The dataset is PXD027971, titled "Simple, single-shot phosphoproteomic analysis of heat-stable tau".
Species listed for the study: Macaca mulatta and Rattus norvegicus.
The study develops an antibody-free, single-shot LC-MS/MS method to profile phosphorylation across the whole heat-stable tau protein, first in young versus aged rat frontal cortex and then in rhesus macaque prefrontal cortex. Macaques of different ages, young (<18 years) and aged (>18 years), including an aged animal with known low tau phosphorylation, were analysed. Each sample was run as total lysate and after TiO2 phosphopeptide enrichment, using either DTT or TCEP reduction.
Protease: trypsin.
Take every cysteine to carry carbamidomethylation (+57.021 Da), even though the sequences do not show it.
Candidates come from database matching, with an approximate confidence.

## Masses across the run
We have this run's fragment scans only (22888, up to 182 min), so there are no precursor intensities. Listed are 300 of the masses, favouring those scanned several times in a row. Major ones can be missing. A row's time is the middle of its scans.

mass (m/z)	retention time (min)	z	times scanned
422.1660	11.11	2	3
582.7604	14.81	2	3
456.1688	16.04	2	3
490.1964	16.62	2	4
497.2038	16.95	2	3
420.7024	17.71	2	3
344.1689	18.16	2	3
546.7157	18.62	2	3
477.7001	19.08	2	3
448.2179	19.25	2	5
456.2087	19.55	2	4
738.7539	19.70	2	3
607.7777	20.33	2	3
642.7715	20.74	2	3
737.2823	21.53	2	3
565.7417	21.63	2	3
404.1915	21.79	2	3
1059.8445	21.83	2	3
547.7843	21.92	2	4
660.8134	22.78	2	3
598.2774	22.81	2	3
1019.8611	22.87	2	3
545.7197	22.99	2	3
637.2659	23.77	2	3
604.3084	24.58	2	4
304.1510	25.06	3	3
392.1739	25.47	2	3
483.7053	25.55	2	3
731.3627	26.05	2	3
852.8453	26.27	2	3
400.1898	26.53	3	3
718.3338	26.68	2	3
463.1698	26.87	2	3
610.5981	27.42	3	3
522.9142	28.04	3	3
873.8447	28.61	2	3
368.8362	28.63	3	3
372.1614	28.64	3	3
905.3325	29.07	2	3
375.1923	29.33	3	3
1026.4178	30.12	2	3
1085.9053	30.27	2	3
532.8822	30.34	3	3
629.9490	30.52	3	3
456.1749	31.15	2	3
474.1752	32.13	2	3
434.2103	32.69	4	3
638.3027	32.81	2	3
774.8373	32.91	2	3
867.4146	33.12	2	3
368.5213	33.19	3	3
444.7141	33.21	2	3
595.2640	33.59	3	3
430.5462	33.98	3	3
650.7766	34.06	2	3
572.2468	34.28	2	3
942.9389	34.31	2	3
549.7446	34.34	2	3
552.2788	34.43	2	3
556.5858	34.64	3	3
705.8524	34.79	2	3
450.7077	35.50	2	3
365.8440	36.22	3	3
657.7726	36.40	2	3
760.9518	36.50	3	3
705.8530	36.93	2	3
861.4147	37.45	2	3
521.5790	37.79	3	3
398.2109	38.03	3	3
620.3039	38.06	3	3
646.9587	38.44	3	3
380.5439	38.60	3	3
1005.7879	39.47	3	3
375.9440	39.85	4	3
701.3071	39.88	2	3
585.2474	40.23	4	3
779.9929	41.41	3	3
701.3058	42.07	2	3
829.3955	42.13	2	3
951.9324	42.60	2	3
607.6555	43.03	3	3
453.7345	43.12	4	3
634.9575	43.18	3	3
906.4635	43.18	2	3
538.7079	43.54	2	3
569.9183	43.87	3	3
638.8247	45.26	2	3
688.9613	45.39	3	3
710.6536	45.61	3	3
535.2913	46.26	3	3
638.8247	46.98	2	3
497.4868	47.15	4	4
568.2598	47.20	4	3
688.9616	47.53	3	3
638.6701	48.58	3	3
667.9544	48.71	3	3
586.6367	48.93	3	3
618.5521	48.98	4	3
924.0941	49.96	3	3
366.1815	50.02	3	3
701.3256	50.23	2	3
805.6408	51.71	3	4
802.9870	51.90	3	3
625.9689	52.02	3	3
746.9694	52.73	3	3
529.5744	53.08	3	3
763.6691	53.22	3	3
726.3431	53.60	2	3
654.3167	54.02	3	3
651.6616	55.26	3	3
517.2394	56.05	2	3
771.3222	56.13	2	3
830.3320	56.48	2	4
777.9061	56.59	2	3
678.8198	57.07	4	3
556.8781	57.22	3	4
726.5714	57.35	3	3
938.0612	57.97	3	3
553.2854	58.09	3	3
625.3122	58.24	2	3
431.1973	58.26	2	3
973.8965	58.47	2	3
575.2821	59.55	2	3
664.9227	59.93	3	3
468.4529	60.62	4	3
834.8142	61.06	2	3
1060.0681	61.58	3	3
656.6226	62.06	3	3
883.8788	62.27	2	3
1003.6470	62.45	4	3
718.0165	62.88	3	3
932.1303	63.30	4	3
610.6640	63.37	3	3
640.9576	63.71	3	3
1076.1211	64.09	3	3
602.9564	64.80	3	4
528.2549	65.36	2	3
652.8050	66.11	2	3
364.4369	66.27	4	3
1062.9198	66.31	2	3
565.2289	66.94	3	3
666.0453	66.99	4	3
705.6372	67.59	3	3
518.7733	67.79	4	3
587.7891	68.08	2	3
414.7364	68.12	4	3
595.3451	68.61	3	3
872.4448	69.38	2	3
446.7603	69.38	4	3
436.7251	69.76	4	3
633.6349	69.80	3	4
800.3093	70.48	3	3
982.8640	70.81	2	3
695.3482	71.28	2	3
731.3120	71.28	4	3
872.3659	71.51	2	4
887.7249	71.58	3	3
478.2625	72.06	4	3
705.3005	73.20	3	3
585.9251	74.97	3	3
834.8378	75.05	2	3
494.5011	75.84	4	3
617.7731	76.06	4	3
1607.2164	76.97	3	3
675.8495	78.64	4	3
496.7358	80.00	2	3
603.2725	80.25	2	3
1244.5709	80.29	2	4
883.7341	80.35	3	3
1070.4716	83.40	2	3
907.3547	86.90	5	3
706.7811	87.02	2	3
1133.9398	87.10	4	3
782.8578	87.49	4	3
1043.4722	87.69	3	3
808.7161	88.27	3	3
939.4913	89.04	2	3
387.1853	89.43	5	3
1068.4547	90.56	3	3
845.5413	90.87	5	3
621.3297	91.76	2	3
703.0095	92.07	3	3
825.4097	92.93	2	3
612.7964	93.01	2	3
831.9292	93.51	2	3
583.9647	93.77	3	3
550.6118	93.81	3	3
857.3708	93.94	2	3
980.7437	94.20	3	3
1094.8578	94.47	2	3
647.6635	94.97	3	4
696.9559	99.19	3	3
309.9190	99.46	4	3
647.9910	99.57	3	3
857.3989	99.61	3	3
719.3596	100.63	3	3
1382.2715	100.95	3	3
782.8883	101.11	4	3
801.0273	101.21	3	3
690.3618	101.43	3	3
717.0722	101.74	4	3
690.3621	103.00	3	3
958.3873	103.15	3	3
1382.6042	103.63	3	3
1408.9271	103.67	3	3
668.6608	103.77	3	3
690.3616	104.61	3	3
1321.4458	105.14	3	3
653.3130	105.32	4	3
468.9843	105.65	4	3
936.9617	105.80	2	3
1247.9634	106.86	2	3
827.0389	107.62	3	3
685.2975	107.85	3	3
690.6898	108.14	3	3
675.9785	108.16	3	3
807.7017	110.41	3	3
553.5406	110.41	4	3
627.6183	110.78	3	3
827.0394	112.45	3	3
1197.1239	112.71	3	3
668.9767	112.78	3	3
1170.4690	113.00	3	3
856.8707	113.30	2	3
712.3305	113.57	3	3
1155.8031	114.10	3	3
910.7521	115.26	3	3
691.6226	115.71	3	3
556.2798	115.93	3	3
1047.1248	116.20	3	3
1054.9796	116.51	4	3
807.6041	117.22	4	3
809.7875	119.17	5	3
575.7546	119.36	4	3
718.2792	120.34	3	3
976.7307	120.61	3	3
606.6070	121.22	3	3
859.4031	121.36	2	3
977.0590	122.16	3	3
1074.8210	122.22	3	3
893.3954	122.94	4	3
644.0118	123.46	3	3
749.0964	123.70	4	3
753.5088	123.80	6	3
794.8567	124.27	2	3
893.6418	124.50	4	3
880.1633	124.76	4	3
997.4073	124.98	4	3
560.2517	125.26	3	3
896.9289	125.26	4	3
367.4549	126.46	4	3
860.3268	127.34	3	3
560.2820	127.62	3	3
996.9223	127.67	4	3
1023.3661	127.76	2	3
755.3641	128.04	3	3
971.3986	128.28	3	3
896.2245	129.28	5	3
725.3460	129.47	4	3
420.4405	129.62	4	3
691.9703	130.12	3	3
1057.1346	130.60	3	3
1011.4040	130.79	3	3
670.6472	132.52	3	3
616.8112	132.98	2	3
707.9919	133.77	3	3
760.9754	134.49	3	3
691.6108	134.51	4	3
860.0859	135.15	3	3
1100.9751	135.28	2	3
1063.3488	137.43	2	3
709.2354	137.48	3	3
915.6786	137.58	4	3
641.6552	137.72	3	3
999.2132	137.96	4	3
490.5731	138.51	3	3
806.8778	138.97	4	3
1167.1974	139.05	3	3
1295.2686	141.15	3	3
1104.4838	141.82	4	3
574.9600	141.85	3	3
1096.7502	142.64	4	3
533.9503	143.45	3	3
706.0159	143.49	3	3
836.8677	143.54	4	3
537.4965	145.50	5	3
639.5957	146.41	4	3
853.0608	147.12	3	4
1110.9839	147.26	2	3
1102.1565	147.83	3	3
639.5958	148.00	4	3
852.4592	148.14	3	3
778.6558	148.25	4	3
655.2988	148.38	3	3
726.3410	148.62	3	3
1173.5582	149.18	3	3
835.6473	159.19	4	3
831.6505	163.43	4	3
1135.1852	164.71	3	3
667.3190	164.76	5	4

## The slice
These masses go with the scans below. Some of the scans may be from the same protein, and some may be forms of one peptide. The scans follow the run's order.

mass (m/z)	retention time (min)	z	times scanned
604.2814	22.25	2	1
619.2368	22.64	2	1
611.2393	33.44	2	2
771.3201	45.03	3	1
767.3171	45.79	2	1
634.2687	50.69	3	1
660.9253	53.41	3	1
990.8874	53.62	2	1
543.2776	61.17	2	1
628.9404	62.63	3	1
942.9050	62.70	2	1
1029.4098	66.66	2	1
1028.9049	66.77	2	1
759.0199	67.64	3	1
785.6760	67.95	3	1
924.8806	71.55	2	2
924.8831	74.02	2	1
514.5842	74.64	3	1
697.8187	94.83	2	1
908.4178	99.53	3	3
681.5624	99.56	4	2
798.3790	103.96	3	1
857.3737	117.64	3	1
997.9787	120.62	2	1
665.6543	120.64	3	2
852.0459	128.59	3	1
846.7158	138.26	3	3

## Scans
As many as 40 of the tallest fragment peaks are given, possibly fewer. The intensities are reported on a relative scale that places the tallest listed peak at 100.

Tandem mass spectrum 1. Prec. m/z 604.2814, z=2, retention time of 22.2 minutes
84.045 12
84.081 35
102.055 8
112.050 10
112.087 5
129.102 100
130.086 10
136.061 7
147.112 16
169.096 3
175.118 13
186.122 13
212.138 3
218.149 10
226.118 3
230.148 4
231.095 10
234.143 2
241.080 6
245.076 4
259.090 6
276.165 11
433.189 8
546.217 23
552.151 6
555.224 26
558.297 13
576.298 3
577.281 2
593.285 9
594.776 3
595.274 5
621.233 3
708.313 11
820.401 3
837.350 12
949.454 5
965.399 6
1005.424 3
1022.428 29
Fragment ions: 84.05 -> imm(E-H2O), 84.08 -> imm(K-NH3), 102.06 -> imm(E), 112.09 -> imm(R-NH3), 169.10 -> b2-NH3, 175.12 -> y1, 186.12 -> b2, 226.12 -> b3-NH3, 276.17 -> y2, 593.29 -> y5, 595.27 -> prec-H2O^2+, 708.31 -> y6, 837.35 -> y7, 965.40 -> y8, 1022.43 -> y9
Rank 1: GKGQEDTSETR (very high)
Protein: Microtubule-associated protein (Map4, A0A8I5ZRQ1, Rattus norvegicus)

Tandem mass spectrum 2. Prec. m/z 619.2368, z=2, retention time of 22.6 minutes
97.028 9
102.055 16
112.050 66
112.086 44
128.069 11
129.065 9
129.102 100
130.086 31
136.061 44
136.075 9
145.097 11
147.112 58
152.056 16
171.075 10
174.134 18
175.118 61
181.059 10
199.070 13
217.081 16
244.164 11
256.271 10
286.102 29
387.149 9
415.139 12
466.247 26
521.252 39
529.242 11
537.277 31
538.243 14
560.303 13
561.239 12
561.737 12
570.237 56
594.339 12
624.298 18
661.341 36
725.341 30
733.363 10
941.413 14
Fragment ions: 102.06 -> imm(E), 129.10 -> y1-H2O, 130.09 -> y1-NH3, 147.11 -> y1, 199.07 -> b2-H3PO4, 286.10 -> b3-H3PO4, 415.14 -> b4-H3PO4, 537.28 -> y5, 560.30 -> y6-CH4SO, 570.24 -> prec-H3PO4^2+, 624.30 -> y6, 725.34 -> y7, 941.41 -> y9
Rank 1: S[Phospho]ESETSTM[Oxidation]AAK (moderate); alternatively SES[Phospho]ETSTM[Oxidation]AAK (very low)
Same sequence; the site is what is uncertain.
Protein: Arkadia (RNF111) N-terminal like PKA signaling regulator 2N (ARK2N, F7AF08, Macaca mulatta)

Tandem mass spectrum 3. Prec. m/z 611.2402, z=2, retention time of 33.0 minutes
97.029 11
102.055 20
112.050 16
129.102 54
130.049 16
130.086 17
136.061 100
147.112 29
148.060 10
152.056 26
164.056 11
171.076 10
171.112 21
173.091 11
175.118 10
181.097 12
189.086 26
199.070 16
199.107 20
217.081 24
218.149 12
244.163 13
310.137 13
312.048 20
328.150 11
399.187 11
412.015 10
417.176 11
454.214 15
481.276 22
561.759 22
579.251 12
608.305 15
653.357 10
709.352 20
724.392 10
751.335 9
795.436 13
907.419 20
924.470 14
Fragment ions: 102.06 -> imm(E), 129.10 -> y1-H2O, 130.09 -> y1-NH3, 147.11 -> y1, 189.09 -> a2, 199.07 -> b2-H2O, 217.08 -> b2, 218.15 -> y2, 454.21 -> y9-H3PO4^2+, 608.31 -> y6, 709.35 -> y7, 907.42 -> y9-H3PO4
Rank 1: SES[Phospho]ETSTMAAK (high)
Protein: Arkadia (RNF111) N-terminal like PKA signaling regulator 2N (ARK2N, F7AF08, Macaca mulatta)

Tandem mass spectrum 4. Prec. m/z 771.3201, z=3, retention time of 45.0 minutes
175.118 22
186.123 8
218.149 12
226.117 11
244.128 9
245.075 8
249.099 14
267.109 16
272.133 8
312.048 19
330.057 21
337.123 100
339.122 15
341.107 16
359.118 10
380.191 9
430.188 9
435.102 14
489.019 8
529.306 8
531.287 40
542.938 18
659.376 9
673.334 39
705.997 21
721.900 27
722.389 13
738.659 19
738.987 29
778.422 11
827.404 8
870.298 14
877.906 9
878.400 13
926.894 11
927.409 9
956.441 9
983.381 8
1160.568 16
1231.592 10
Fragment ions: 175.12 -> y1, 272.13 -> b2, 531.29 -> y5, 659.38 -> y6, 738.66 -> prec-H3PO4^3+, 738.99 -> prec-H3PO4^3+ M+1, 870.30 -> b7, 956.44 -> b9-H3PO4, 983.38 -> b8, 1231.59 -> y12-H3PO4
Rank 1: RDS[Phospho]SESQLASTES[Phospho]DKPTTGR (very low); alternatively RDSS[Phospho]ESQLASTES[Phospho]DKPTTGR (very low); alternatively RDSSES[Phospho]QLASTES[Phospho]DKPTTGR (very low); alternatively RDS[Phospho]SESQLAS[Phospho]TESDKPTTGR (very low)
Same sequence; the site is what is uncertain.
Protein: Arkadia (RNF111) N-terminal like PKA signaling regulator 2N (ARK2N, F7AF08, Macaca mulatta), if the peptide is right

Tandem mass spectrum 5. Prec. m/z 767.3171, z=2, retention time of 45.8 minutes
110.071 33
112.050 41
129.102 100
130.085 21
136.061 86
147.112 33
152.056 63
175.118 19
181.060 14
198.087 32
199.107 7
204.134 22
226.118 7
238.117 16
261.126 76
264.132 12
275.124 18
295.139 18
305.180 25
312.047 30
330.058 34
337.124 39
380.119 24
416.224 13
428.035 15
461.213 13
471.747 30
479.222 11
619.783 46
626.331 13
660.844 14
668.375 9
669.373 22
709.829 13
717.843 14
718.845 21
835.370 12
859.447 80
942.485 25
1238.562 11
Fragment ions: 129.10 -> y1-H2O, 130.09 -> y1-NH3, 147.11 -> y1, 198.09 -> b2-H3PO4, 204.13 -> y2, 295.14 -> b3-H3PO4, 305.18 -> y3, 380.12 -> int PTT[Phospho], 471.75 -> y9-H3PO4^2+, 619.78 -> y11^2+, 859.45 -> y8, 942.49 -> y9-H3PO4, 1238.56 -> y11
Rank 1: S[Phospho]QPTT[Phospho]PQETVTGK (very high)
Protein: Protein piccolo (PCLO, F7HKA9, Macaca mulatta)

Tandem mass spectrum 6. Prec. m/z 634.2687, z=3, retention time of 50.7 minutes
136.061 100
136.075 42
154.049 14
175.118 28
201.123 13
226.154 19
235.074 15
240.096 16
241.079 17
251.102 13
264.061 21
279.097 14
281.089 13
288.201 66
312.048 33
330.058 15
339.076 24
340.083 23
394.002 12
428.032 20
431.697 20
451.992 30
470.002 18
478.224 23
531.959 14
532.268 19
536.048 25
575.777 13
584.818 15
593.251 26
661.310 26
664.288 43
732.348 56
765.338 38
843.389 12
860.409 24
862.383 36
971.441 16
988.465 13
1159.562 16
Fragment ions: 175.12 -> y1, 235.07 -> b2, 431.70 -> y8^2+, 478.22 -> y4, 593.25 -> y5, 664.29 -> y6, 765.34 -> y7, 862.38 -> y8, 1159.56 -> y11
Rank 1: SM[Oxidation]S[Phospho]DPKPLSPTADESSR (moderate); alternatively SM[Oxidation]SDPKPLS[Phospho]PTADESSR (very low)
Same sequence; the site is what is uncertain.
Protein: Protein piccolo (PCLO, F7HKA9, Macaca mulatta)
Probable second peptide in the scan: YDQQAEEDLR, 2+, precursor 633.78. Ions: 279.10 -> b2, 288.20 -> y2, 532.27 -> y4, 661.31 -> y5, 732.35 -> y6, 860.41 -> y7, 988.47 -> y8

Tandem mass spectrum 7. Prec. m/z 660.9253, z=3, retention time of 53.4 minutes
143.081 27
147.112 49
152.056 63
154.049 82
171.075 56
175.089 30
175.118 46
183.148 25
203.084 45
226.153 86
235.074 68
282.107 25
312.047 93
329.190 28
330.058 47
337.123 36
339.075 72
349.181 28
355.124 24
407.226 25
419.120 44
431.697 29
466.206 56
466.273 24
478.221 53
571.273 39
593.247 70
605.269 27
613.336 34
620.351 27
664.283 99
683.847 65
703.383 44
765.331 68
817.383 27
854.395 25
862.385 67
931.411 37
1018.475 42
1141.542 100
Fragment ions: 171.08 -> b2-CH4SO, 175.12 -> y1, 226.15 -> int PK, 235.07 -> b2, 349.18 -> y3, 419.12 -> b4-H3PO4, 431.70 -> y8^2+, 466.21 -> y9-H3PO4^2+, 478.22 -> y4, 571.27 -> y11-H3PO4^2+, 593.25 -> y5, 664.28 -> y6, 683.85 -> y13-H3PO4^2+, 765.33 -> y7, 854.40 -> b8-H3PO4, 862.39 -> y8, 931.41 -> y9-H3PO4, 1141.54 -> y11-H3PO4
Rank 1: SM[Oxidation]S[Phospho]DPKPLS[Phospho]PTADESSR (high); alternatively S[Phospho]M[Oxidation]SDPKPLS[Phospho]PTADESSR (very low)
Same sequence; the site is what is uncertain.
Protein: Protein piccolo (PCLO, F7HKA9, Macaca mulatta)

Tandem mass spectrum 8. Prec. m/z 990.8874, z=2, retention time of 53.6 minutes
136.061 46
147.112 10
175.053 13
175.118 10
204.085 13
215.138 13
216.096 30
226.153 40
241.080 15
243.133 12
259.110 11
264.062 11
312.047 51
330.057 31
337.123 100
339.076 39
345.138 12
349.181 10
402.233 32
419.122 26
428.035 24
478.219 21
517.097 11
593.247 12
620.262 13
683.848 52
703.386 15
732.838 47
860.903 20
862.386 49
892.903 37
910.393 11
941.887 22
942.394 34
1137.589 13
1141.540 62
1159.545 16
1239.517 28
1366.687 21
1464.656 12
The same neutral mass as scan 7, at another charge and at about the same time. A modification may sit on another residue here, which would move the fragments between the two sites. Recurring here: scan 7's y1, y3, y4, y5 and y8.
Fragment ions: 175.12 -> y1, 349.18 -> y3, 419.12 -> b4-H3PO4, 478.22 -> y4, 517.10 -> b4, 593.25 -> y5, 620.26 -> y11^2+, 683.85 -> y13-H3PO4^2+, 732.84 -> y13^2+, 862.39 -> y8, 941.89 -> prec-H3PO4^2+, 942.39 -> prec-H3PO4^2+ M+1, 1141.54 -> y11-H3PO4, 1239.52 -> y11, 1366.69 -> y13-H3PO4, 1464.66 -> y13
Rank 1: S[Phospho]M[Oxidation]SDPKPLS[Phospho]PTADESSR (high); alternatively SM[Oxidation]S[Phospho]DPKPLS[Phospho]PTADESSR (very low)
Same sequence; the site is what is uncertain.
Protein: Protein piccolo (PCLO, F7HKA9, Macaca mulatta)

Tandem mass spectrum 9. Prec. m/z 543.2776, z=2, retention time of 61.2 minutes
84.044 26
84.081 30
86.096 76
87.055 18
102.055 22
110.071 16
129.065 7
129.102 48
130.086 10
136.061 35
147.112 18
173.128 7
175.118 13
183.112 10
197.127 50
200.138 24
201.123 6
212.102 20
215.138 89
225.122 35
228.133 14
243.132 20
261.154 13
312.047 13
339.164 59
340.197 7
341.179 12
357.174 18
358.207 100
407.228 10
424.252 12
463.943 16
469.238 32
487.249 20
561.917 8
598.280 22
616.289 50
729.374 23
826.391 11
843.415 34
Fragment ions: 84.04 -> imm(E-H2O), 84.08 -> imm(K-NH3), 86.10 -> imm(L/I), 87.06 -> imm(N), 102.06 -> a1, 129.10 -> y1-H2O, 130.09 -> y1-NH3, 147.11 -> y1, 200.14 -> int LN-CO, 212.10 -> int PN, 215.14 -> a2, 225.12 -> b2-H2O, 228.13 -> int LN, 243.13 -> b2, 261.15 -> y2, 339.16 -> b3-H2O, 340.20 -> y3-H2O, 341.18 -> y3-NH3, 357.17 -> b3, 358.21 -> y3, 469.24 -> y4-H2O, 487.25 -> y4, 598.28 -> y5-H2O, 616.29 -> y5, 729.37 -> y6, 826.39 -> y7-NH3, 843.42 -> y7
Rank 1: ELNIEEPNK (very high)
Protein: Microtubule-associated protein (Map4, A0A8I5ZRQ1, Rattus norvegicus)

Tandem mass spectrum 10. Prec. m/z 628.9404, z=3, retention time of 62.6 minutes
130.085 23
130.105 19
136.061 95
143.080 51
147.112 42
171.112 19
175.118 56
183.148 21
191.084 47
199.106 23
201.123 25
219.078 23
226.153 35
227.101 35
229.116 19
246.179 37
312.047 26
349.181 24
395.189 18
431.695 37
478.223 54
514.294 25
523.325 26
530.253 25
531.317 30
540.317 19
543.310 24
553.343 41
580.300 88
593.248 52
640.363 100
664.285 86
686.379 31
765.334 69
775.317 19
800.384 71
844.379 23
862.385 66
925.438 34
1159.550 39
Relative to scan 7, this peptide measures about 95.95 Da lighter. Shared peaks include scan 7's y1, y3, y4, y5, y6, y7, y8 and y8^2+.
Fragment ions: 175.12 -> y1, 191.08 -> a2, 219.08 -> b2, 349.18 -> y3, 431.70 -> y8^2+, 478.22 -> y4, 523.33 -> int PKPLS, 593.25 -> y5, 664.29 -> y6, 765.33 -> y7, 844.38 -> y8-H2O, 862.39 -> y8, 925.44 -> b9-H3PO4, 1159.55 -> y11
Rank 1: SMS[Phospho]DPKPLSPTADESSR (moderate); alternatively SMSDPKPLS[Phospho]PTADESSR (very low); alternatively S[Phospho]MSDPKPLSPTADESSR (very low)
Same sequence; the site is what is uncertain.
Protein: Protein piccolo (PCLO, F7HKA9, Macaca mulatta)

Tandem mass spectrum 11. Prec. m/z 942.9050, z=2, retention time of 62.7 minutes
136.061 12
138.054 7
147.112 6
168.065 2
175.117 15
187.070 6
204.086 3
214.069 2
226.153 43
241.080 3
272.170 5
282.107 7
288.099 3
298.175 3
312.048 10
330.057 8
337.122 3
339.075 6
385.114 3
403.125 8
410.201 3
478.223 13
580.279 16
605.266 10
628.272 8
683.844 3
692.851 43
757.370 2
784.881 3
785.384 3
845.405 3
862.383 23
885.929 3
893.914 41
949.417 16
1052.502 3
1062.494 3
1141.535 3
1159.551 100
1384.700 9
Against scan 7, the neutral mass is about 95.96 Da lighter. The peaks in common include scan 7's y1, y4 and y8.
Fragment ions: 175.12 -> y1, 187.07 -> int AD, 226.15 -> int PK, 288.10 -> b3-H3PO4, 298.18 -> int PLS, 403.13 -> b4-H3PO4, 478.22 -> y4, 580.28 -> y11^2+, 628.27 -> b6-H3PO4, 683.84 -> y13-H2O^2+, 692.85 -> y13^2+, 784.88 -> y15-H3PO4^2+, 785.38 -> y15-H3PO4^2+ M+1, 862.38 -> y8, 893.91 -> prec-H3PO4^2+, 949.42 -> y9, 1062.49 -> y10, 1141.54 -> y11-H2O, 1159.55 -> y11, 1384.70 -> y13
Rank 1: SMS[Phospho]DPKPLSPTADESSR (moderate); alternatively S[Phospho]MSDPKPLSPTADESSR (very low)
Same sequence; the site is what is uncertain.
Protein: Protein piccolo (PCLO, F7HKA9, Macaca mulatta)

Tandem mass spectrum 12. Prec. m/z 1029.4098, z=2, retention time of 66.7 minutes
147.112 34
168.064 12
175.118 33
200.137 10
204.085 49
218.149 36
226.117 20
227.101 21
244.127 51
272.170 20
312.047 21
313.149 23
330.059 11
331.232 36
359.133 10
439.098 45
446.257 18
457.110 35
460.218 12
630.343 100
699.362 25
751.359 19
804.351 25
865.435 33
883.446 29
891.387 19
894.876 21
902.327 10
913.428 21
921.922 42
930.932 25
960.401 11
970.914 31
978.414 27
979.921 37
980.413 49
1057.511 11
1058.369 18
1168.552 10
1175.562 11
Fragment ions: 147.11 -> y1, 200.14 -> y2-H2O, 218.15 -> y2, 226.12 -> b2-H2O, 227.10 -> b2-NH3, 244.13 -> b2, 313.15 -> b3-H3PO4, 331.23 -> y3, 446.26 -> y4, 460.22 -> b4-H3PO4, 630.34 -> y6, 699.36 -> y7-H3PO4, 804.35 -> b7-H3PO4, 883.45 -> y9-H3PO4, 891.39 -> b8-H3PO4, 902.33 -> b7, 978.41 -> b9-H3PO4, 979.92 -> prec-H3PO4^2+, 1057.51 -> y11-H3PO4, 1058.37 -> b9-H2O
Rank 1: KDS[Phospho]FSQESSPSS[Phospho]PSDLAK selected as M+1 (low); alternatively KDSFS[Phospho]QESSPSS[Phospho]PSDLAK selected as M+1 (very low); alternatively KDS[Phospho]FSQESSPS[Phospho]SPSDLAK selected as M+1 (very low)
Same sequence; the site is what is uncertain.
Protein: Protein piccolo (PCLO, F7HKA9, Macaca mulatta)

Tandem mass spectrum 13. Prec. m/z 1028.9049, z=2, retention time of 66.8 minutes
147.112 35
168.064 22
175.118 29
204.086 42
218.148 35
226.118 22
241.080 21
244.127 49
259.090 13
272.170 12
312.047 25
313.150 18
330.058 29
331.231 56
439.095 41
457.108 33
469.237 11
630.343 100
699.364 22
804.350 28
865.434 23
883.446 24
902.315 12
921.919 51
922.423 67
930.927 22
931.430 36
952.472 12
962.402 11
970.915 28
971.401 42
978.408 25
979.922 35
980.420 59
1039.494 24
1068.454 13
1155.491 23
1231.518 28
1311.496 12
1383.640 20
Fragment ions: 147.11 -> y1, 218.15 -> y2, 226.12 -> b2-H2O, 244.13 -> b2, 313.15 -> b3-H3PO4, 331.23 -> y3, 630.34 -> y6, 699.36 -> y7-H3PO4, 804.35 -> b7-H3PO4, 883.45 -> y9-H3PO4, 902.32 -> b7, 978.41 -> b9-H3PO4, 979.92 -> prec-H3PO4^2+, 980.42 -> prec-H3PO4^2+ M+1, 1068.45 -> y10, 1155.49 -> y11
Rank 1: KDS[Phospho]FSQESSPSS[Phospho]PSDLAK (low); alternatively KDSFS[Phospho]QESSPSS[Phospho]PSDLAK (very low); alternatively KDS[Phospho]FSQESSPS[Phospho]SPSDLAK (very low)
Same sequence; the site is what is uncertain.
Protein: Protein piccolo (PCLO, F7HKA9, Macaca mulatta)

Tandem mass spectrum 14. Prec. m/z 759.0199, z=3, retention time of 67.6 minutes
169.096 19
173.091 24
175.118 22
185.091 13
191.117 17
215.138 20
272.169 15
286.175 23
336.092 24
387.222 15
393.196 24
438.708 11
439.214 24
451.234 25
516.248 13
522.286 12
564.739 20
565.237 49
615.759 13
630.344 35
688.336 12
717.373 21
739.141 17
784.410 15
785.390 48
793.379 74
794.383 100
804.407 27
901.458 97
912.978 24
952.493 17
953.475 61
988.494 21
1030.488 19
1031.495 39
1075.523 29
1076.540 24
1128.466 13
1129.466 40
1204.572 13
Fragment ions: 451.23 -> y9^2+, 630.34 -> y6, 717.37 -> y7, 804.41 -> y8, 901.46 -> y9, 988.49 -> y10, 1075.52 -> y11, 1204.57 -> y12
Rank 1: GLKKDS[Phospho]FSQESSPSSPSDLAK (low); alternatively GLKKDSFS[Phospho]QESSPSSPSDLAK (low)
Same sequence; the site is what is uncertain.
Protein: Protein piccolo (PCLO, F7HKA9, Macaca mulatta)

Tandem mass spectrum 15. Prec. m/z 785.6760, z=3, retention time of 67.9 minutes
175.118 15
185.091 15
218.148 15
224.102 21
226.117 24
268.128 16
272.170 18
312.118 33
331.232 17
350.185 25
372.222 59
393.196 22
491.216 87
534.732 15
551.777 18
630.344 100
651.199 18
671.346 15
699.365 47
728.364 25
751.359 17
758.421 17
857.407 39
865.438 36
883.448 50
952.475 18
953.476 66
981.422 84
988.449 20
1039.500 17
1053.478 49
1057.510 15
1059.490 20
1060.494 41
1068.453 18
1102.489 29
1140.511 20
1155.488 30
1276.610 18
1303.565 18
Fragment ions: 185.09 -> int SP, 218.15 -> y2, 331.23 -> y3, 350.19 -> y7-H3PO4^2+, 372.22 -> int KKD, 491.22 -> y9^2+, 534.73 -> y10^2+, 551.78 -> b10-H3PO4^2+, 630.34 -> y6, 651.20 -> int PSS[Phospho]PSD, 699.37 -> y7-H3PO4, 758.42 -> b7-H3PO4, 883.45 -> y9-H3PO4, 981.42 -> y9, 1053.48 -> b9-H2O, 1057.51 -> y11-H3PO4, 1068.45 -> y10, 1155.49 -> y11, 1276.61 -> b12-H3PO4
Rank 1: GLKKDS[Phospho]FSQESSPSS[Phospho]PSDLAK (moderate); alternatively GLKKDSFS[Phospho]QESSPSS[Phospho]PSDLAK (very low)
Same sequence; the site is what is uncertain.
Protein: Protein piccolo (PCLO, F7HKA9, Macaca mulatta)

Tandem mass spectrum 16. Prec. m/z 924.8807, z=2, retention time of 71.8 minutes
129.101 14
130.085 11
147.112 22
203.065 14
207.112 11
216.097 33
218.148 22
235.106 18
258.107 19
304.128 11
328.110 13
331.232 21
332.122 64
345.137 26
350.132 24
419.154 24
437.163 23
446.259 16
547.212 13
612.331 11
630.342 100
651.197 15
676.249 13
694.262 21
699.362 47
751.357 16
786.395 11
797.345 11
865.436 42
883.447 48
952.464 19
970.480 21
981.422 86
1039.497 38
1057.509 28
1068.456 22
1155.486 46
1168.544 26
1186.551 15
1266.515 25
Fragment ions: 129.10 -> y1-H2O, 130.09 -> y1-NH3, 147.11 -> y1, 203.07 -> b2, 207.11 -> int SF-CO, 216.10 -> int SQ, 218.15 -> y2, 235.11 -> int SF, 258.11 -> int QE, 331.23 -> y3, 332.12 -> b3-H2O, 345.14 -> int SQE, 350.13 -> b3, 419.15 -> b4-H2O, 437.16 -> b4, 446.26 -> y4, 547.21 -> b5-H2O, 612.33 -> y6-H2O, 630.34 -> y6, 651.20 -> int PSS[Phospho]PSD, 676.25 -> b6-H2O, 694.26 -> b6, 699.36 -> y7-H3PO4, 786.40 -> y8-H3PO4, 797.35 -> y7, 883.45 -> y9-H3PO4, 970.48 -> y10-H3PO4, 981.42 -> y9, 1057.51 -> y11-H3PO4, 1068.46 -> y10, 1155.49 -> y11, 1186.55 -> y12-H3PO4, 1266.52 -> y12-H2O
Rank 1: DSFSQESSPSS[Phospho]PSDLAK (high)
Protein: Protein piccolo (PCLO, F7HKA9, Macaca mulatta)

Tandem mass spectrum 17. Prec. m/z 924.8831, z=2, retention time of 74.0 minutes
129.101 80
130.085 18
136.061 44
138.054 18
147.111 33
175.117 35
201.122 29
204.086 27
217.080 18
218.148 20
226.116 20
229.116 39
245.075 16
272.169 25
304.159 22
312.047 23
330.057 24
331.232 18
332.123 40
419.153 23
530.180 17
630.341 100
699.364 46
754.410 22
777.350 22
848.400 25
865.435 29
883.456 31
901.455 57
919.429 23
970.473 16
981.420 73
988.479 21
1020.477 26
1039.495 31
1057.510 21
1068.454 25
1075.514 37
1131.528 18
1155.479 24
The same precursor as scan 16, but 2 min later. Shared peaks include scan 16's y1, y2, y3, y6, y9, y10 and y11.
Fragment ions: 129.10 -> y1-H2O, 130.09 -> y1-NH3, 147.11 -> y1, 201.12 -> y2-NH3, 217.08 -> int ES, 218.15 -> y2, 229.12 -> int DL, 331.23 -> y3, 332.12 -> b3-H2O, 419.15 -> b4-H2O, 630.34 -> y6, 699.36 -> y7-H3PO4, 970.47 -> y10-H3PO4, 981.42 -> y9, 1057.51 -> y11-H3PO4, 1068.45 -> y10, 1155.48 -> y11
Rank 1: DSFSQESSPSS[Phospho]PSDLAK (moderate); alternatively DSFSQESS[Phospho]PSSPSDLAK (very low); alternatively DSFSQESSPS[Phospho]SPSDLAK (very low)
Same sequence; the site is what is uncertain.
Protein: Protein piccolo (PCLO, F7HKA9, Macaca mulatta)

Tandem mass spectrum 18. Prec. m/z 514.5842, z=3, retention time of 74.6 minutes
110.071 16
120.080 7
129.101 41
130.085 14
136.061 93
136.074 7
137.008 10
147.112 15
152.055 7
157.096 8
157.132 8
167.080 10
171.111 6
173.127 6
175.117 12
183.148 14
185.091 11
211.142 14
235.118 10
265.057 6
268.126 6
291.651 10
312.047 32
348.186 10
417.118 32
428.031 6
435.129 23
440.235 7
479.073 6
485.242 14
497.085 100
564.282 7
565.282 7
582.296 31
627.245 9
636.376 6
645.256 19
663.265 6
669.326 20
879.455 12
Fragment ions: 110.07 -> imm(H), 129.10 -> y1-H2O, 130.09 -> y1-NH3, 147.11 -> y1, 183.15 -> a2, 211.14 -> b2, 291.65 -> y5^2+, 348.19 -> y3, 440.24 -> y8^2+, 485.24 -> y4, 564.28 -> y5-H2O, 582.30 -> y5, 645.26 -> b6-H2O, 663.27 -> b6, 669.33 -> y6, 879.46 -> y8
Rank 1: LPS[Phospho]PTSPLSPHSNK (moderate); alternatively LPSPTS[Phospho]PLSPHSNK (very low); alternatively LPSPT[Phospho]SPLSPHSNK (very low)
Same sequence; the site is what is uncertain.
Protein: Protein piccolo (PCLO, F7HKA9, Macaca mulatta)

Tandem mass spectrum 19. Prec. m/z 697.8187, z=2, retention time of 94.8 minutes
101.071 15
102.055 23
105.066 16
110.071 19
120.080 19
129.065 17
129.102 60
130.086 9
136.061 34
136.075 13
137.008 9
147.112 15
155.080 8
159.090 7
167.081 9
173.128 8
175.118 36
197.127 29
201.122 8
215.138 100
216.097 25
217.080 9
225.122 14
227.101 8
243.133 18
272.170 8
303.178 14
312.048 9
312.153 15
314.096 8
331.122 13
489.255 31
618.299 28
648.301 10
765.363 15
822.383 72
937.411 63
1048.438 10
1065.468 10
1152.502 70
Fragment ions: 101.07 -> imm(Q), 102.06 -> a1, 120.08 -> imm(F), 159.09 -> imm(W), 173.13 -> int IS-CO, 175.12 -> y1, 201.12 -> int IS, 215.14 -> a2, 216.10 -> int SQ, 225.12 -> b2-H2O, 243.13 -> b2, 303.18 -> y2, 312.15 -> b3-H2O, 331.12 -> int SQD, 489.26 -> y3, 618.30 -> y4, 765.36 -> y5, 822.38 -> y6, 937.41 -> y7, 1048.44 -> y8-NH3, 1065.47 -> y8, 1152.50 -> y9
Rank 1: EISQDGFEWQR (very high)
Protein: Microtubule-associated protein (Map4, A0A8I5ZRQ1, Rattus norvegicus)

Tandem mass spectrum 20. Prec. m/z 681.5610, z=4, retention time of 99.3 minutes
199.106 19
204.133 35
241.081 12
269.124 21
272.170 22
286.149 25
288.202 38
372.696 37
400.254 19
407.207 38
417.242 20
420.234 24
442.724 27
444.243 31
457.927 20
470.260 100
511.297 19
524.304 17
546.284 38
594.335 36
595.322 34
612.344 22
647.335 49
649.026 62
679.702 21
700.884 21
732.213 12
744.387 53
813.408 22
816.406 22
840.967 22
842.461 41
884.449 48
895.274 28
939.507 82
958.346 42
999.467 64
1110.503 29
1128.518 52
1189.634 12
Fragment ions: 199.11 -> int TP, 269.12 -> b2-NH3, 286.15 -> b2, 288.20 -> y2, 372.70 -> y6^2+, 407.21 -> y7-H3PO4^2+, 417.24 -> y3, 442.72 -> y8-H3PO4^2+, 511.30 -> b4, 546.28 -> y4, 594.34 -> b5-H2O, 595.32 -> b5-NH3, 612.34 -> b5, 647.34 -> y5, 744.39 -> y6, 813.41 -> y7-H3PO4, 884.45 -> y8-H3PO4, 999.47 -> y9-H3PO4, 1128.52 -> y10-H3PO4, 1189.63 -> b11-H3PO4
Rank 1: ERPKTPPSNLS[Phospho]PIEDAS[Phospho]PTEELR (low); alternatively ERPKTPPS[Phospho]NLSPIEDAS[Phospho]PTEELR (very low); alternatively ERPKT[Phospho]PPSNLSPIEDAS[Phospho]PTEELR (very low)
Same sequence; the site is what is uncertain.
Protein: Protein piccolo (PCLO, F7HKA9, Macaca mulatta)

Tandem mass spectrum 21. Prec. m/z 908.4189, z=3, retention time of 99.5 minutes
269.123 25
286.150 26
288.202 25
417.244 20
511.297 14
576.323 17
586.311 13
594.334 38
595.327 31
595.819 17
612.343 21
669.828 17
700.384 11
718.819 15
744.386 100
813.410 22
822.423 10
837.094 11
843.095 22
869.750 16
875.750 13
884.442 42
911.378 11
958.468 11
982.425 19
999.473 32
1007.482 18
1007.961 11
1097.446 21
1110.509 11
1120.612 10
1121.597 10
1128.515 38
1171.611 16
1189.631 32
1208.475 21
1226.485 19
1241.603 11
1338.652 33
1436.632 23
Fragment ions: 269.12 -> b2-NH3, 286.15 -> b2, 288.20 -> y2, 417.24 -> y3, 511.30 -> b4, 594.33 -> b5-H2O, 612.34 -> b5, 669.83 -> y12-H3PO4^2+, 700.38 -> b13-H3PO4^2+, 718.82 -> y12^2+, 744.39 -> y6, 813.41 -> y7-H3PO4, 822.42 -> b15-H3PO4^2+, 875.75 -> prec-H3PO4^3+, 884.44 -> y8-H3PO4, 911.38 -> y7, 982.43 -> y8, 999.47 -> y9-H3PO4, 1097.45 -> y9, 1120.61 -> b10, 1128.52 -> y10-H3PO4, 1189.63 -> b11-H3PO4, 1208.48 -> y10-H2O, 1226.49 -> y10, 1241.60 -> y11-H3PO4, 1338.65 -> y12-H3PO4, 1436.63 -> y12
Rank 1: ERPKTPPSNLS[Phospho]PIEDAS[Phospho]PTEELR (very high)
Protein: Protein piccolo (PCLO, F7HKA9, Macaca mulatta)

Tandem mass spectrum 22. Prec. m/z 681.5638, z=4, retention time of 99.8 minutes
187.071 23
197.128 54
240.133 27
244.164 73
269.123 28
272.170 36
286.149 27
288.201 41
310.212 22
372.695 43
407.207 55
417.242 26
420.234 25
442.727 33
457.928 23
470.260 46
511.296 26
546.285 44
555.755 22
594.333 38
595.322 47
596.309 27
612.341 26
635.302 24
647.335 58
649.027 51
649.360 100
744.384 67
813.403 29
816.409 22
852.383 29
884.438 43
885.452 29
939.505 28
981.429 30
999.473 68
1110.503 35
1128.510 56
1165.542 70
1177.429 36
The same neutral mass as scan 21, at another charge and at about the same time. Shared peaks include scan 21's b2, b4, b5, y2, y3 and y6.
Fragment ions: 187.07 -> int DA, 269.12 -> b2-NH3, 286.15 -> b2, 288.20 -> y2, 372.70 -> y6^2+, 407.21 -> y7-H3PO4^2+, 417.24 -> y3, 442.73 -> y8-H3PO4^2+, 511.30 -> b4, 546.29 -> y4, 594.33 -> b5-H2O, 595.32 -> b5-NH3, 612.34 -> b5, 635.30 -> b11-H2O^2+, 647.34 -> y5, 744.38 -> y6, 813.40 -> y7-H3PO4, 884.44 -> y8-H3PO4, 999.47 -> y9-H3PO4, 1128.51 -> y10-H3PO4
Rank 1: ERPKTPPSNLS[Phospho]PIEDAS[Phospho]PTEELR (moderate); alternatively ERPKTPPS[Phospho]NLSPIEDAS[Phospho]PTEELR (very low); alternatively ERPKT[Phospho]PPSNLSPIEDAS[Phospho]PTEELR (very low)
Same sequence; the site is what is uncertain.
Protein: Protein piccolo (PCLO, F7HKA9, Macaca mulatta)

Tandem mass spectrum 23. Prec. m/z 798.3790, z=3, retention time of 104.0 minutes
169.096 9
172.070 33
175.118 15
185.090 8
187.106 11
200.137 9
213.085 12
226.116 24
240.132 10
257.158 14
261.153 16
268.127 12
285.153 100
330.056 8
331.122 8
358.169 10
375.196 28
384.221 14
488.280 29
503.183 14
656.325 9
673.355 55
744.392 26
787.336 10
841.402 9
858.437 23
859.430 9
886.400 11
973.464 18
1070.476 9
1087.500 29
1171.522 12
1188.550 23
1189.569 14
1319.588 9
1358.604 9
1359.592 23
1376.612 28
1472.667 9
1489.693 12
Fragment ions: 169.10 -> int VS-H2O, 172.07 -> b2, 187.11 -> int VS, 257.16 -> a3, 261.15 -> y2, 268.13 -> b3-NH3, 285.15 -> b3, 331.12 -> int TND, 358.17 -> y3-NH3, 375.20 -> y3, 384.22 -> b4, 488.28 -> y4, 656.33 -> y6-NH3, 673.36 -> y6, 744.39 -> y7, 787.34 -> b8-H2O, 841.40 -> y8-NH3, 858.44 -> y8, 886.40 -> b9-H2O, 973.46 -> y9, 1070.48 -> y10-NH3, 1087.50 -> y10, 1171.52 -> y11-NH3, 1188.55 -> y11, 1319.59 -> y12, 1358.60 -> y13-H2O, 1359.59 -> y13-NH3, 1376.61 -> y13, 1472.67 -> y14-NH3, 1489.69 -> y14
Rank 1: NGLVSSCSVIGMTNDNAGQLNNK (very high)
Protein: Microtubule-associated protein (Map4, A0A8I5ZRQ1, Rattus norvegicus)

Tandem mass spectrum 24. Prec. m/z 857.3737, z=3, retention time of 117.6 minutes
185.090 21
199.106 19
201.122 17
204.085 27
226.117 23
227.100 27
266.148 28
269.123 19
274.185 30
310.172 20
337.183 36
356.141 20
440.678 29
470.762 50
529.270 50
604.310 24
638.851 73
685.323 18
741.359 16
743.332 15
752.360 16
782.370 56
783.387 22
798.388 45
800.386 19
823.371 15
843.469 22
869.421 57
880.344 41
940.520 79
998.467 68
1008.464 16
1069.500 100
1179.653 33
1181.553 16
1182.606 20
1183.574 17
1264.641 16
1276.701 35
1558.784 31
Fragment ions: 310.17 -> y2, 604.31 -> y4, 741.36 -> y5, 798.39 -> y6, 800.39 -> y14^2+, 869.42 -> y7, 998.47 -> y8, 1008.46 -> b20-H3PO4^2+, 1069.50 -> y9, 1182.61 -> y10
Rank 1: GIGGM[Oxidation]KPS[Phospho]M[Oxidation]SDTNLAEAGHFFYK (low); alternatively GIGGM[Oxidation]KPSM[Oxidation]S[Phospho]DTNLAEAGHFFYK (very low); alternatively GIGGM[Oxidation]KPSM[Oxidation]SDT[Phospho]NLAEAGHFFYK (very low)
Same sequence; the site is what is uncertain.
Protein: Protein piccolo (PCLO, F7HKA9, Macaca mulatta)

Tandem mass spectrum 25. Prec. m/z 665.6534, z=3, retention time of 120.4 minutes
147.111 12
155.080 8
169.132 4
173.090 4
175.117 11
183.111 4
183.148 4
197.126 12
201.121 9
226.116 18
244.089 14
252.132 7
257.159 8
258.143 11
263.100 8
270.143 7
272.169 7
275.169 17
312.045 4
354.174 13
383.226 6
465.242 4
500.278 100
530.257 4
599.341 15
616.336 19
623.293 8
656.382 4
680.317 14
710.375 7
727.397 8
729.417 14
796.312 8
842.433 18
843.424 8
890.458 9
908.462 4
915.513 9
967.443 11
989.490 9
Fragment ions: 147.11 -> y1, 155.08 -> int GP, 169.13 -> int VP-CO, 183.11 -> b2-H2O, 197.13 -> int VP, 201.12 -> b2, 226.12 -> int PQ, 244.09 -> int DQ, 257.16 -> y2-H2O, 258.14 -> y2-NH3, 263.10 -> int FD, 270.14 -> b3-H3PO4, 275.17 -> y2, 354.17 -> int PQQ, 383.23 -> b4-H3PO4, 500.28 -> y4, 599.34 -> y5, 710.38 -> y6-NH3, 727.40 -> y6, 796.31 -> b7, 842.43 -> y7, 908.46 -> b9-H3PO4, 989.49 -> y8
Rank 1: LSS[Phospho]IEEGPLFDQVPQQK (high); alternatively LS[Phospho]SIEEGPLFDQVPQQK (very low)
Same sequence; the site is what is uncertain.
Protein: Microtubule-associated protein (Map4, A0A8I5ZRQ1, Rattus norvegicus)
Probable second peptide in the scan: GTLSDEHAGVISVLAQQAAK, 3+, precursor 665.69. Ions: 616.34 -> y6, 729.42 -> y7, 915.51 -> y9, 967.44 -> b10

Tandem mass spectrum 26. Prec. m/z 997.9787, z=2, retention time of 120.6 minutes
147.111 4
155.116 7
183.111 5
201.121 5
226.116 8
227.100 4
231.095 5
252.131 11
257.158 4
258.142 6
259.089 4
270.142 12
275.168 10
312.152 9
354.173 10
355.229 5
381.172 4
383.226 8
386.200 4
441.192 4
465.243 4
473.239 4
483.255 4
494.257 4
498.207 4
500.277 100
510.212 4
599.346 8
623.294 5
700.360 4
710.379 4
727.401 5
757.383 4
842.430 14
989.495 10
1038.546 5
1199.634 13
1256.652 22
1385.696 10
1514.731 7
The same neutral mass as scan 25, in a different charge state and at about the same time. Shared peaks include scan 25's b2, y1, y2, y4, y5, y6, y7 and y8.
Fragment ions: 147.11 -> y1, 183.11 -> b2-H2O, 201.12 -> b2, 226.12 -> int PQ, 231.10 -> int EE-CO, 257.16 -> y2-H2O, 258.14 -> y2-NH3, 259.09 -> int EE, 270.14 -> b3-H3PO4, 275.17 -> y2, 354.17 -> int PQQ, 383.23 -> b4-H3PO4, 386.20 -> y3-NH3, 483.26 -> y4-NH3, 500.28 -> y4, 599.35 -> y5, 700.36 -> int PLFDQV, 710.38 -> y6-NH3, 727.40 -> y6, 842.43 -> y7, 989.50 -> y8, 1199.63 -> y10, 1256.65 -> y11, 1385.70 -> y12, 1514.73 -> y13
Rank 1: LSS[Phospho]IEEGPLFDQVPQQK (moderate); alternatively LS[Phospho]SIEEGPLFDQVPQQK (very low)
Same sequence; the site is what is uncertain.
Protein: Microtubule-associated protein (Map4, A0A8I5ZRQ1, Rattus norvegicus)

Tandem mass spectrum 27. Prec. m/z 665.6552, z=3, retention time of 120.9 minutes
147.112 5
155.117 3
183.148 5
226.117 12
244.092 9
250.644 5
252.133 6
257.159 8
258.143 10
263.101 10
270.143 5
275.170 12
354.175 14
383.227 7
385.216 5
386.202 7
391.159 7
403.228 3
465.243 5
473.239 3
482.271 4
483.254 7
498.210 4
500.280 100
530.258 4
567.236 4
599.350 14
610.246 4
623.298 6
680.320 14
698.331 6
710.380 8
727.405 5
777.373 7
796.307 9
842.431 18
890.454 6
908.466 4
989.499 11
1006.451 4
The same precursor as scan 25. A modification may sit on another residue here, which would move the fragments between the two sites. Shared peaks include scan 25's b7, y1, y2, y4, y5, y6, y7 and y8.
Fragment ions: 147.11 -> y1, 226.12 -> int PQ, 244.09 -> int DQ, 250.64 -> y4^2+, 257.16 -> y2-H2O, 258.14 -> y2-NH3, 263.10 -> int FD, 270.14 -> b3-H3PO4, 275.17 -> y2, 354.18 -> int PQQ, 383.23 -> b4-H3PO4, 385.22 -> y3-H2O, 386.20 -> y3-NH3, 391.16 -> int FDQ, 403.23 -> y3, 473.24 -> int PLFD, 482.27 -> y4-H2O, 483.25 -> y4-NH3, 500.28 -> y4, 599.35 -> y5, 610.25 -> b5, 698.33 -> b7-H3PO4, 710.38 -> y6-NH3, 727.41 -> y6, 796.31 -> b7, 842.43 -> y7, 908.47 -> b9-H3PO4, 989.50 -> y8, 1006.45 -> b9
Rank 1: LS[Phospho]SIEEGPLFDQVPQQK (low); alternatively LSS[Phospho]IEEGPLFDQVPQQK (low)
Same sequence; the site is what is uncertain.
Protein: Microtubule-associated protein (Map4, A0A8I5ZRQ1, Rattus norvegicus)

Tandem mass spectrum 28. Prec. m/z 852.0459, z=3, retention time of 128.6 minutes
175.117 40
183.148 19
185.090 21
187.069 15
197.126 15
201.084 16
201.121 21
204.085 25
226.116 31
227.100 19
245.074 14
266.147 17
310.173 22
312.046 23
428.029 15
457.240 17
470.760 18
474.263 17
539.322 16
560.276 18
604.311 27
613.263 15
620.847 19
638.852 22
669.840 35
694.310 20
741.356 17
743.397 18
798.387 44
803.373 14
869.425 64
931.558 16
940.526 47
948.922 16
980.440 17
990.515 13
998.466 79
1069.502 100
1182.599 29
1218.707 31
Fragment ions: 201.08 -> int AE, 310.17 -> y2, 457.24 -> y3, 560.28 -> b6, 604.31 -> y4, 694.31 -> b14-H3PO4^2+, 741.36 -> y5, 798.39 -> y6, 869.43 -> y7, 948.92 -> y17-H3PO4^2+, 980.44 -> y8-H2O, 998.47 -> y8, 1069.50 -> y9, 1182.60 -> y10
Rank 1: GIGGM[Oxidation]KPS[Phospho]MSDTNLAEAGHFFYK (low); alternatively GIGGM[Oxidation]KPSMS[Phospho]DTNLAEAGHFFYK (very low); alternatively GIGGM[Oxidation]KPSMSDT[Phospho]NLAEAGHFFYK (very low)
Same sequence; the site is what is uncertain.
Protein: Protein piccolo (PCLO, F7HKA9, Macaca mulatta)

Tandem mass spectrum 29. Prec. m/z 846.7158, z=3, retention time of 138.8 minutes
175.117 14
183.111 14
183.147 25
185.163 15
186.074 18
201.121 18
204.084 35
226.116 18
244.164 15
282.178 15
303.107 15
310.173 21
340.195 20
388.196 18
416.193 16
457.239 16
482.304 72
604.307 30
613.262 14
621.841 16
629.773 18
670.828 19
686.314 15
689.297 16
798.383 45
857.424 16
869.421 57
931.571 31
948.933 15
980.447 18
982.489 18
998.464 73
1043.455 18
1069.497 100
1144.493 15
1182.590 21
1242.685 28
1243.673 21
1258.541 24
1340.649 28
Fragment ions: 310.17 -> y2, 388.20 -> a5, 416.19 -> b5, 457.24 -> y3, 604.31 -> y4, 629.77 -> b13-H3PO4^2+, 686.31 -> b14-H3PO4^2+, 798.38 -> y6, 869.42 -> y7, 948.93 -> y17-H3PO4^2+, 980.45 -> y8-H2O, 998.46 -> y8, 1043.46 -> b11-H3PO4, 1069.50 -> y9, 1144.49 -> b12-H3PO4, 1182.59 -> y10, 1258.54 -> b13-H3PO4
Rank 1: GIGGMKPS[Phospho]MSDTNLAEAGHFFYK (low); alternatively GIGGMKPSMS[Phospho]DTNLAEAGHFFYK (low)
Same sequence; the site is what is uncertain.
Protein: Protein piccolo (PCLO, F7HKA9, Macaca mulatta)

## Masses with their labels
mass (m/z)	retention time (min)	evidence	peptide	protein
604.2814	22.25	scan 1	GKGQEDTSETR	Map4
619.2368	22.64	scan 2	S[Phospho]ESETSTM[Oxidation]AAK (site uncertain)	ARK2N
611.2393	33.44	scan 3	SES[Phospho]ETSTMAAK	ARK2N
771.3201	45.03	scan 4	RDS[Phospho]SESQLASTES[Phospho]DKPTTGR (only a guess)	ARK2N, if the peptide is right
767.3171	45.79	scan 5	S[Phospho]QPTT[Phospho]PQETVTGK	PCLO
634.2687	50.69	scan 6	SM[Oxidation]S[Phospho]DPKPLSPTADESSR (site uncertain)	PCLO
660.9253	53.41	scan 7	SM[Oxidation]S[Phospho]DPKPLS[Phospho]PTADESSR (site uncertain)	PCLO
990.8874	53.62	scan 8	S[Phospho]M[Oxidation]SDPKPLS[Phospho]PTADESSR (site uncertain)	PCLO
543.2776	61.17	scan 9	ELNIEEPNK	Map4
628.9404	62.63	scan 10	SMS[Phospho]DPKPLSPTADESSR (site uncertain)	PCLO
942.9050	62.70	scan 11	SMS[Phospho]DPKPLSPTADESSR (site uncertain)	PCLO
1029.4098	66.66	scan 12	KDS[Phospho]FSQESSPSS[Phospho]PSDLAK selected as M+1 (site uncertain)	PCLO
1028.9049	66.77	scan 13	KDS[Phospho]FSQESSPSS[Phospho]PSDLAK (site uncertain)	PCLO
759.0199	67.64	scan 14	GLKKDS[Phospho]FSQESSPSSPSDLAK (site uncertain)	PCLO
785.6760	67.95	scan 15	GLKKDS[Phospho]FSQESSPSS[Phospho]PSDLAK (site uncertain)	PCLO
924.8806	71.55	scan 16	DSFSQESSPSS[Phospho]PSDLAK	PCLO
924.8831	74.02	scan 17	DSFSQESSPSS[Phospho]PSDLAK (site uncertain)	PCLO
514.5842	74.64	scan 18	LPS[Phospho]PTSPLSPHSNK (site uncertain)	PCLO
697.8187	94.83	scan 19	EISQDGFEWQR	Map4
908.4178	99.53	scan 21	ERPKTPPSNLS[Phospho]PIEDAS[Phospho]PTEELR	PCLO
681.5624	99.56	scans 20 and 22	ERPKTPPSNLS[Phospho]PIEDAS[Phospho]PTEELR (site uncertain)	PCLO
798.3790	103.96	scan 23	NGLVSSCSVIGMTNDNAGQLNNK	Map4
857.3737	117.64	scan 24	GIGGM[Oxidation]KPS[Phospho]M[Oxidation]SDTNLAEAGHFFYK (site uncertain)	PCLO
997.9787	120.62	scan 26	LSS[Phospho]IEEGPLFDQVPQQK (site uncertain)	Map4
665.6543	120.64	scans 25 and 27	LSS[Phospho]IEEGPLFDQVPQQK (site uncertain)	Map4
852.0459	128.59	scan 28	GIGGM[Oxidation]KPS[Phospho]MSDTNLAEAGHFFYK (site uncertain)	PCLO
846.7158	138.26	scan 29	GIGGMKPS[Phospho]MSDTNLAEAGHFFYK (site uncertain)	PCLO

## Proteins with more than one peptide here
- Scans 1, 9, 19, 23, 25, 26 and 27: 5 peptides of Microtubule-associated protein (Map4, A0A8I5ZRQ1, Rattus norvegicus). These scans cover residues 37-47, 91-99, 208-230, 280-296 and 437-447 of its 904 residues.
- Scans 5, 6, 7, 8, 10, 11, 12, 13, 14, 15, 16, 17, 18, 20, 21, 22, 24, 28 and 29: 8 peptides of Protein piccolo (PCLO, F7HKA9, Macaca mulatta). These scans cover residues 896-908, 1369-1389, 1799-1821, 2531-2544, 2964-2986 and 3656-3672 of its 5181 residues.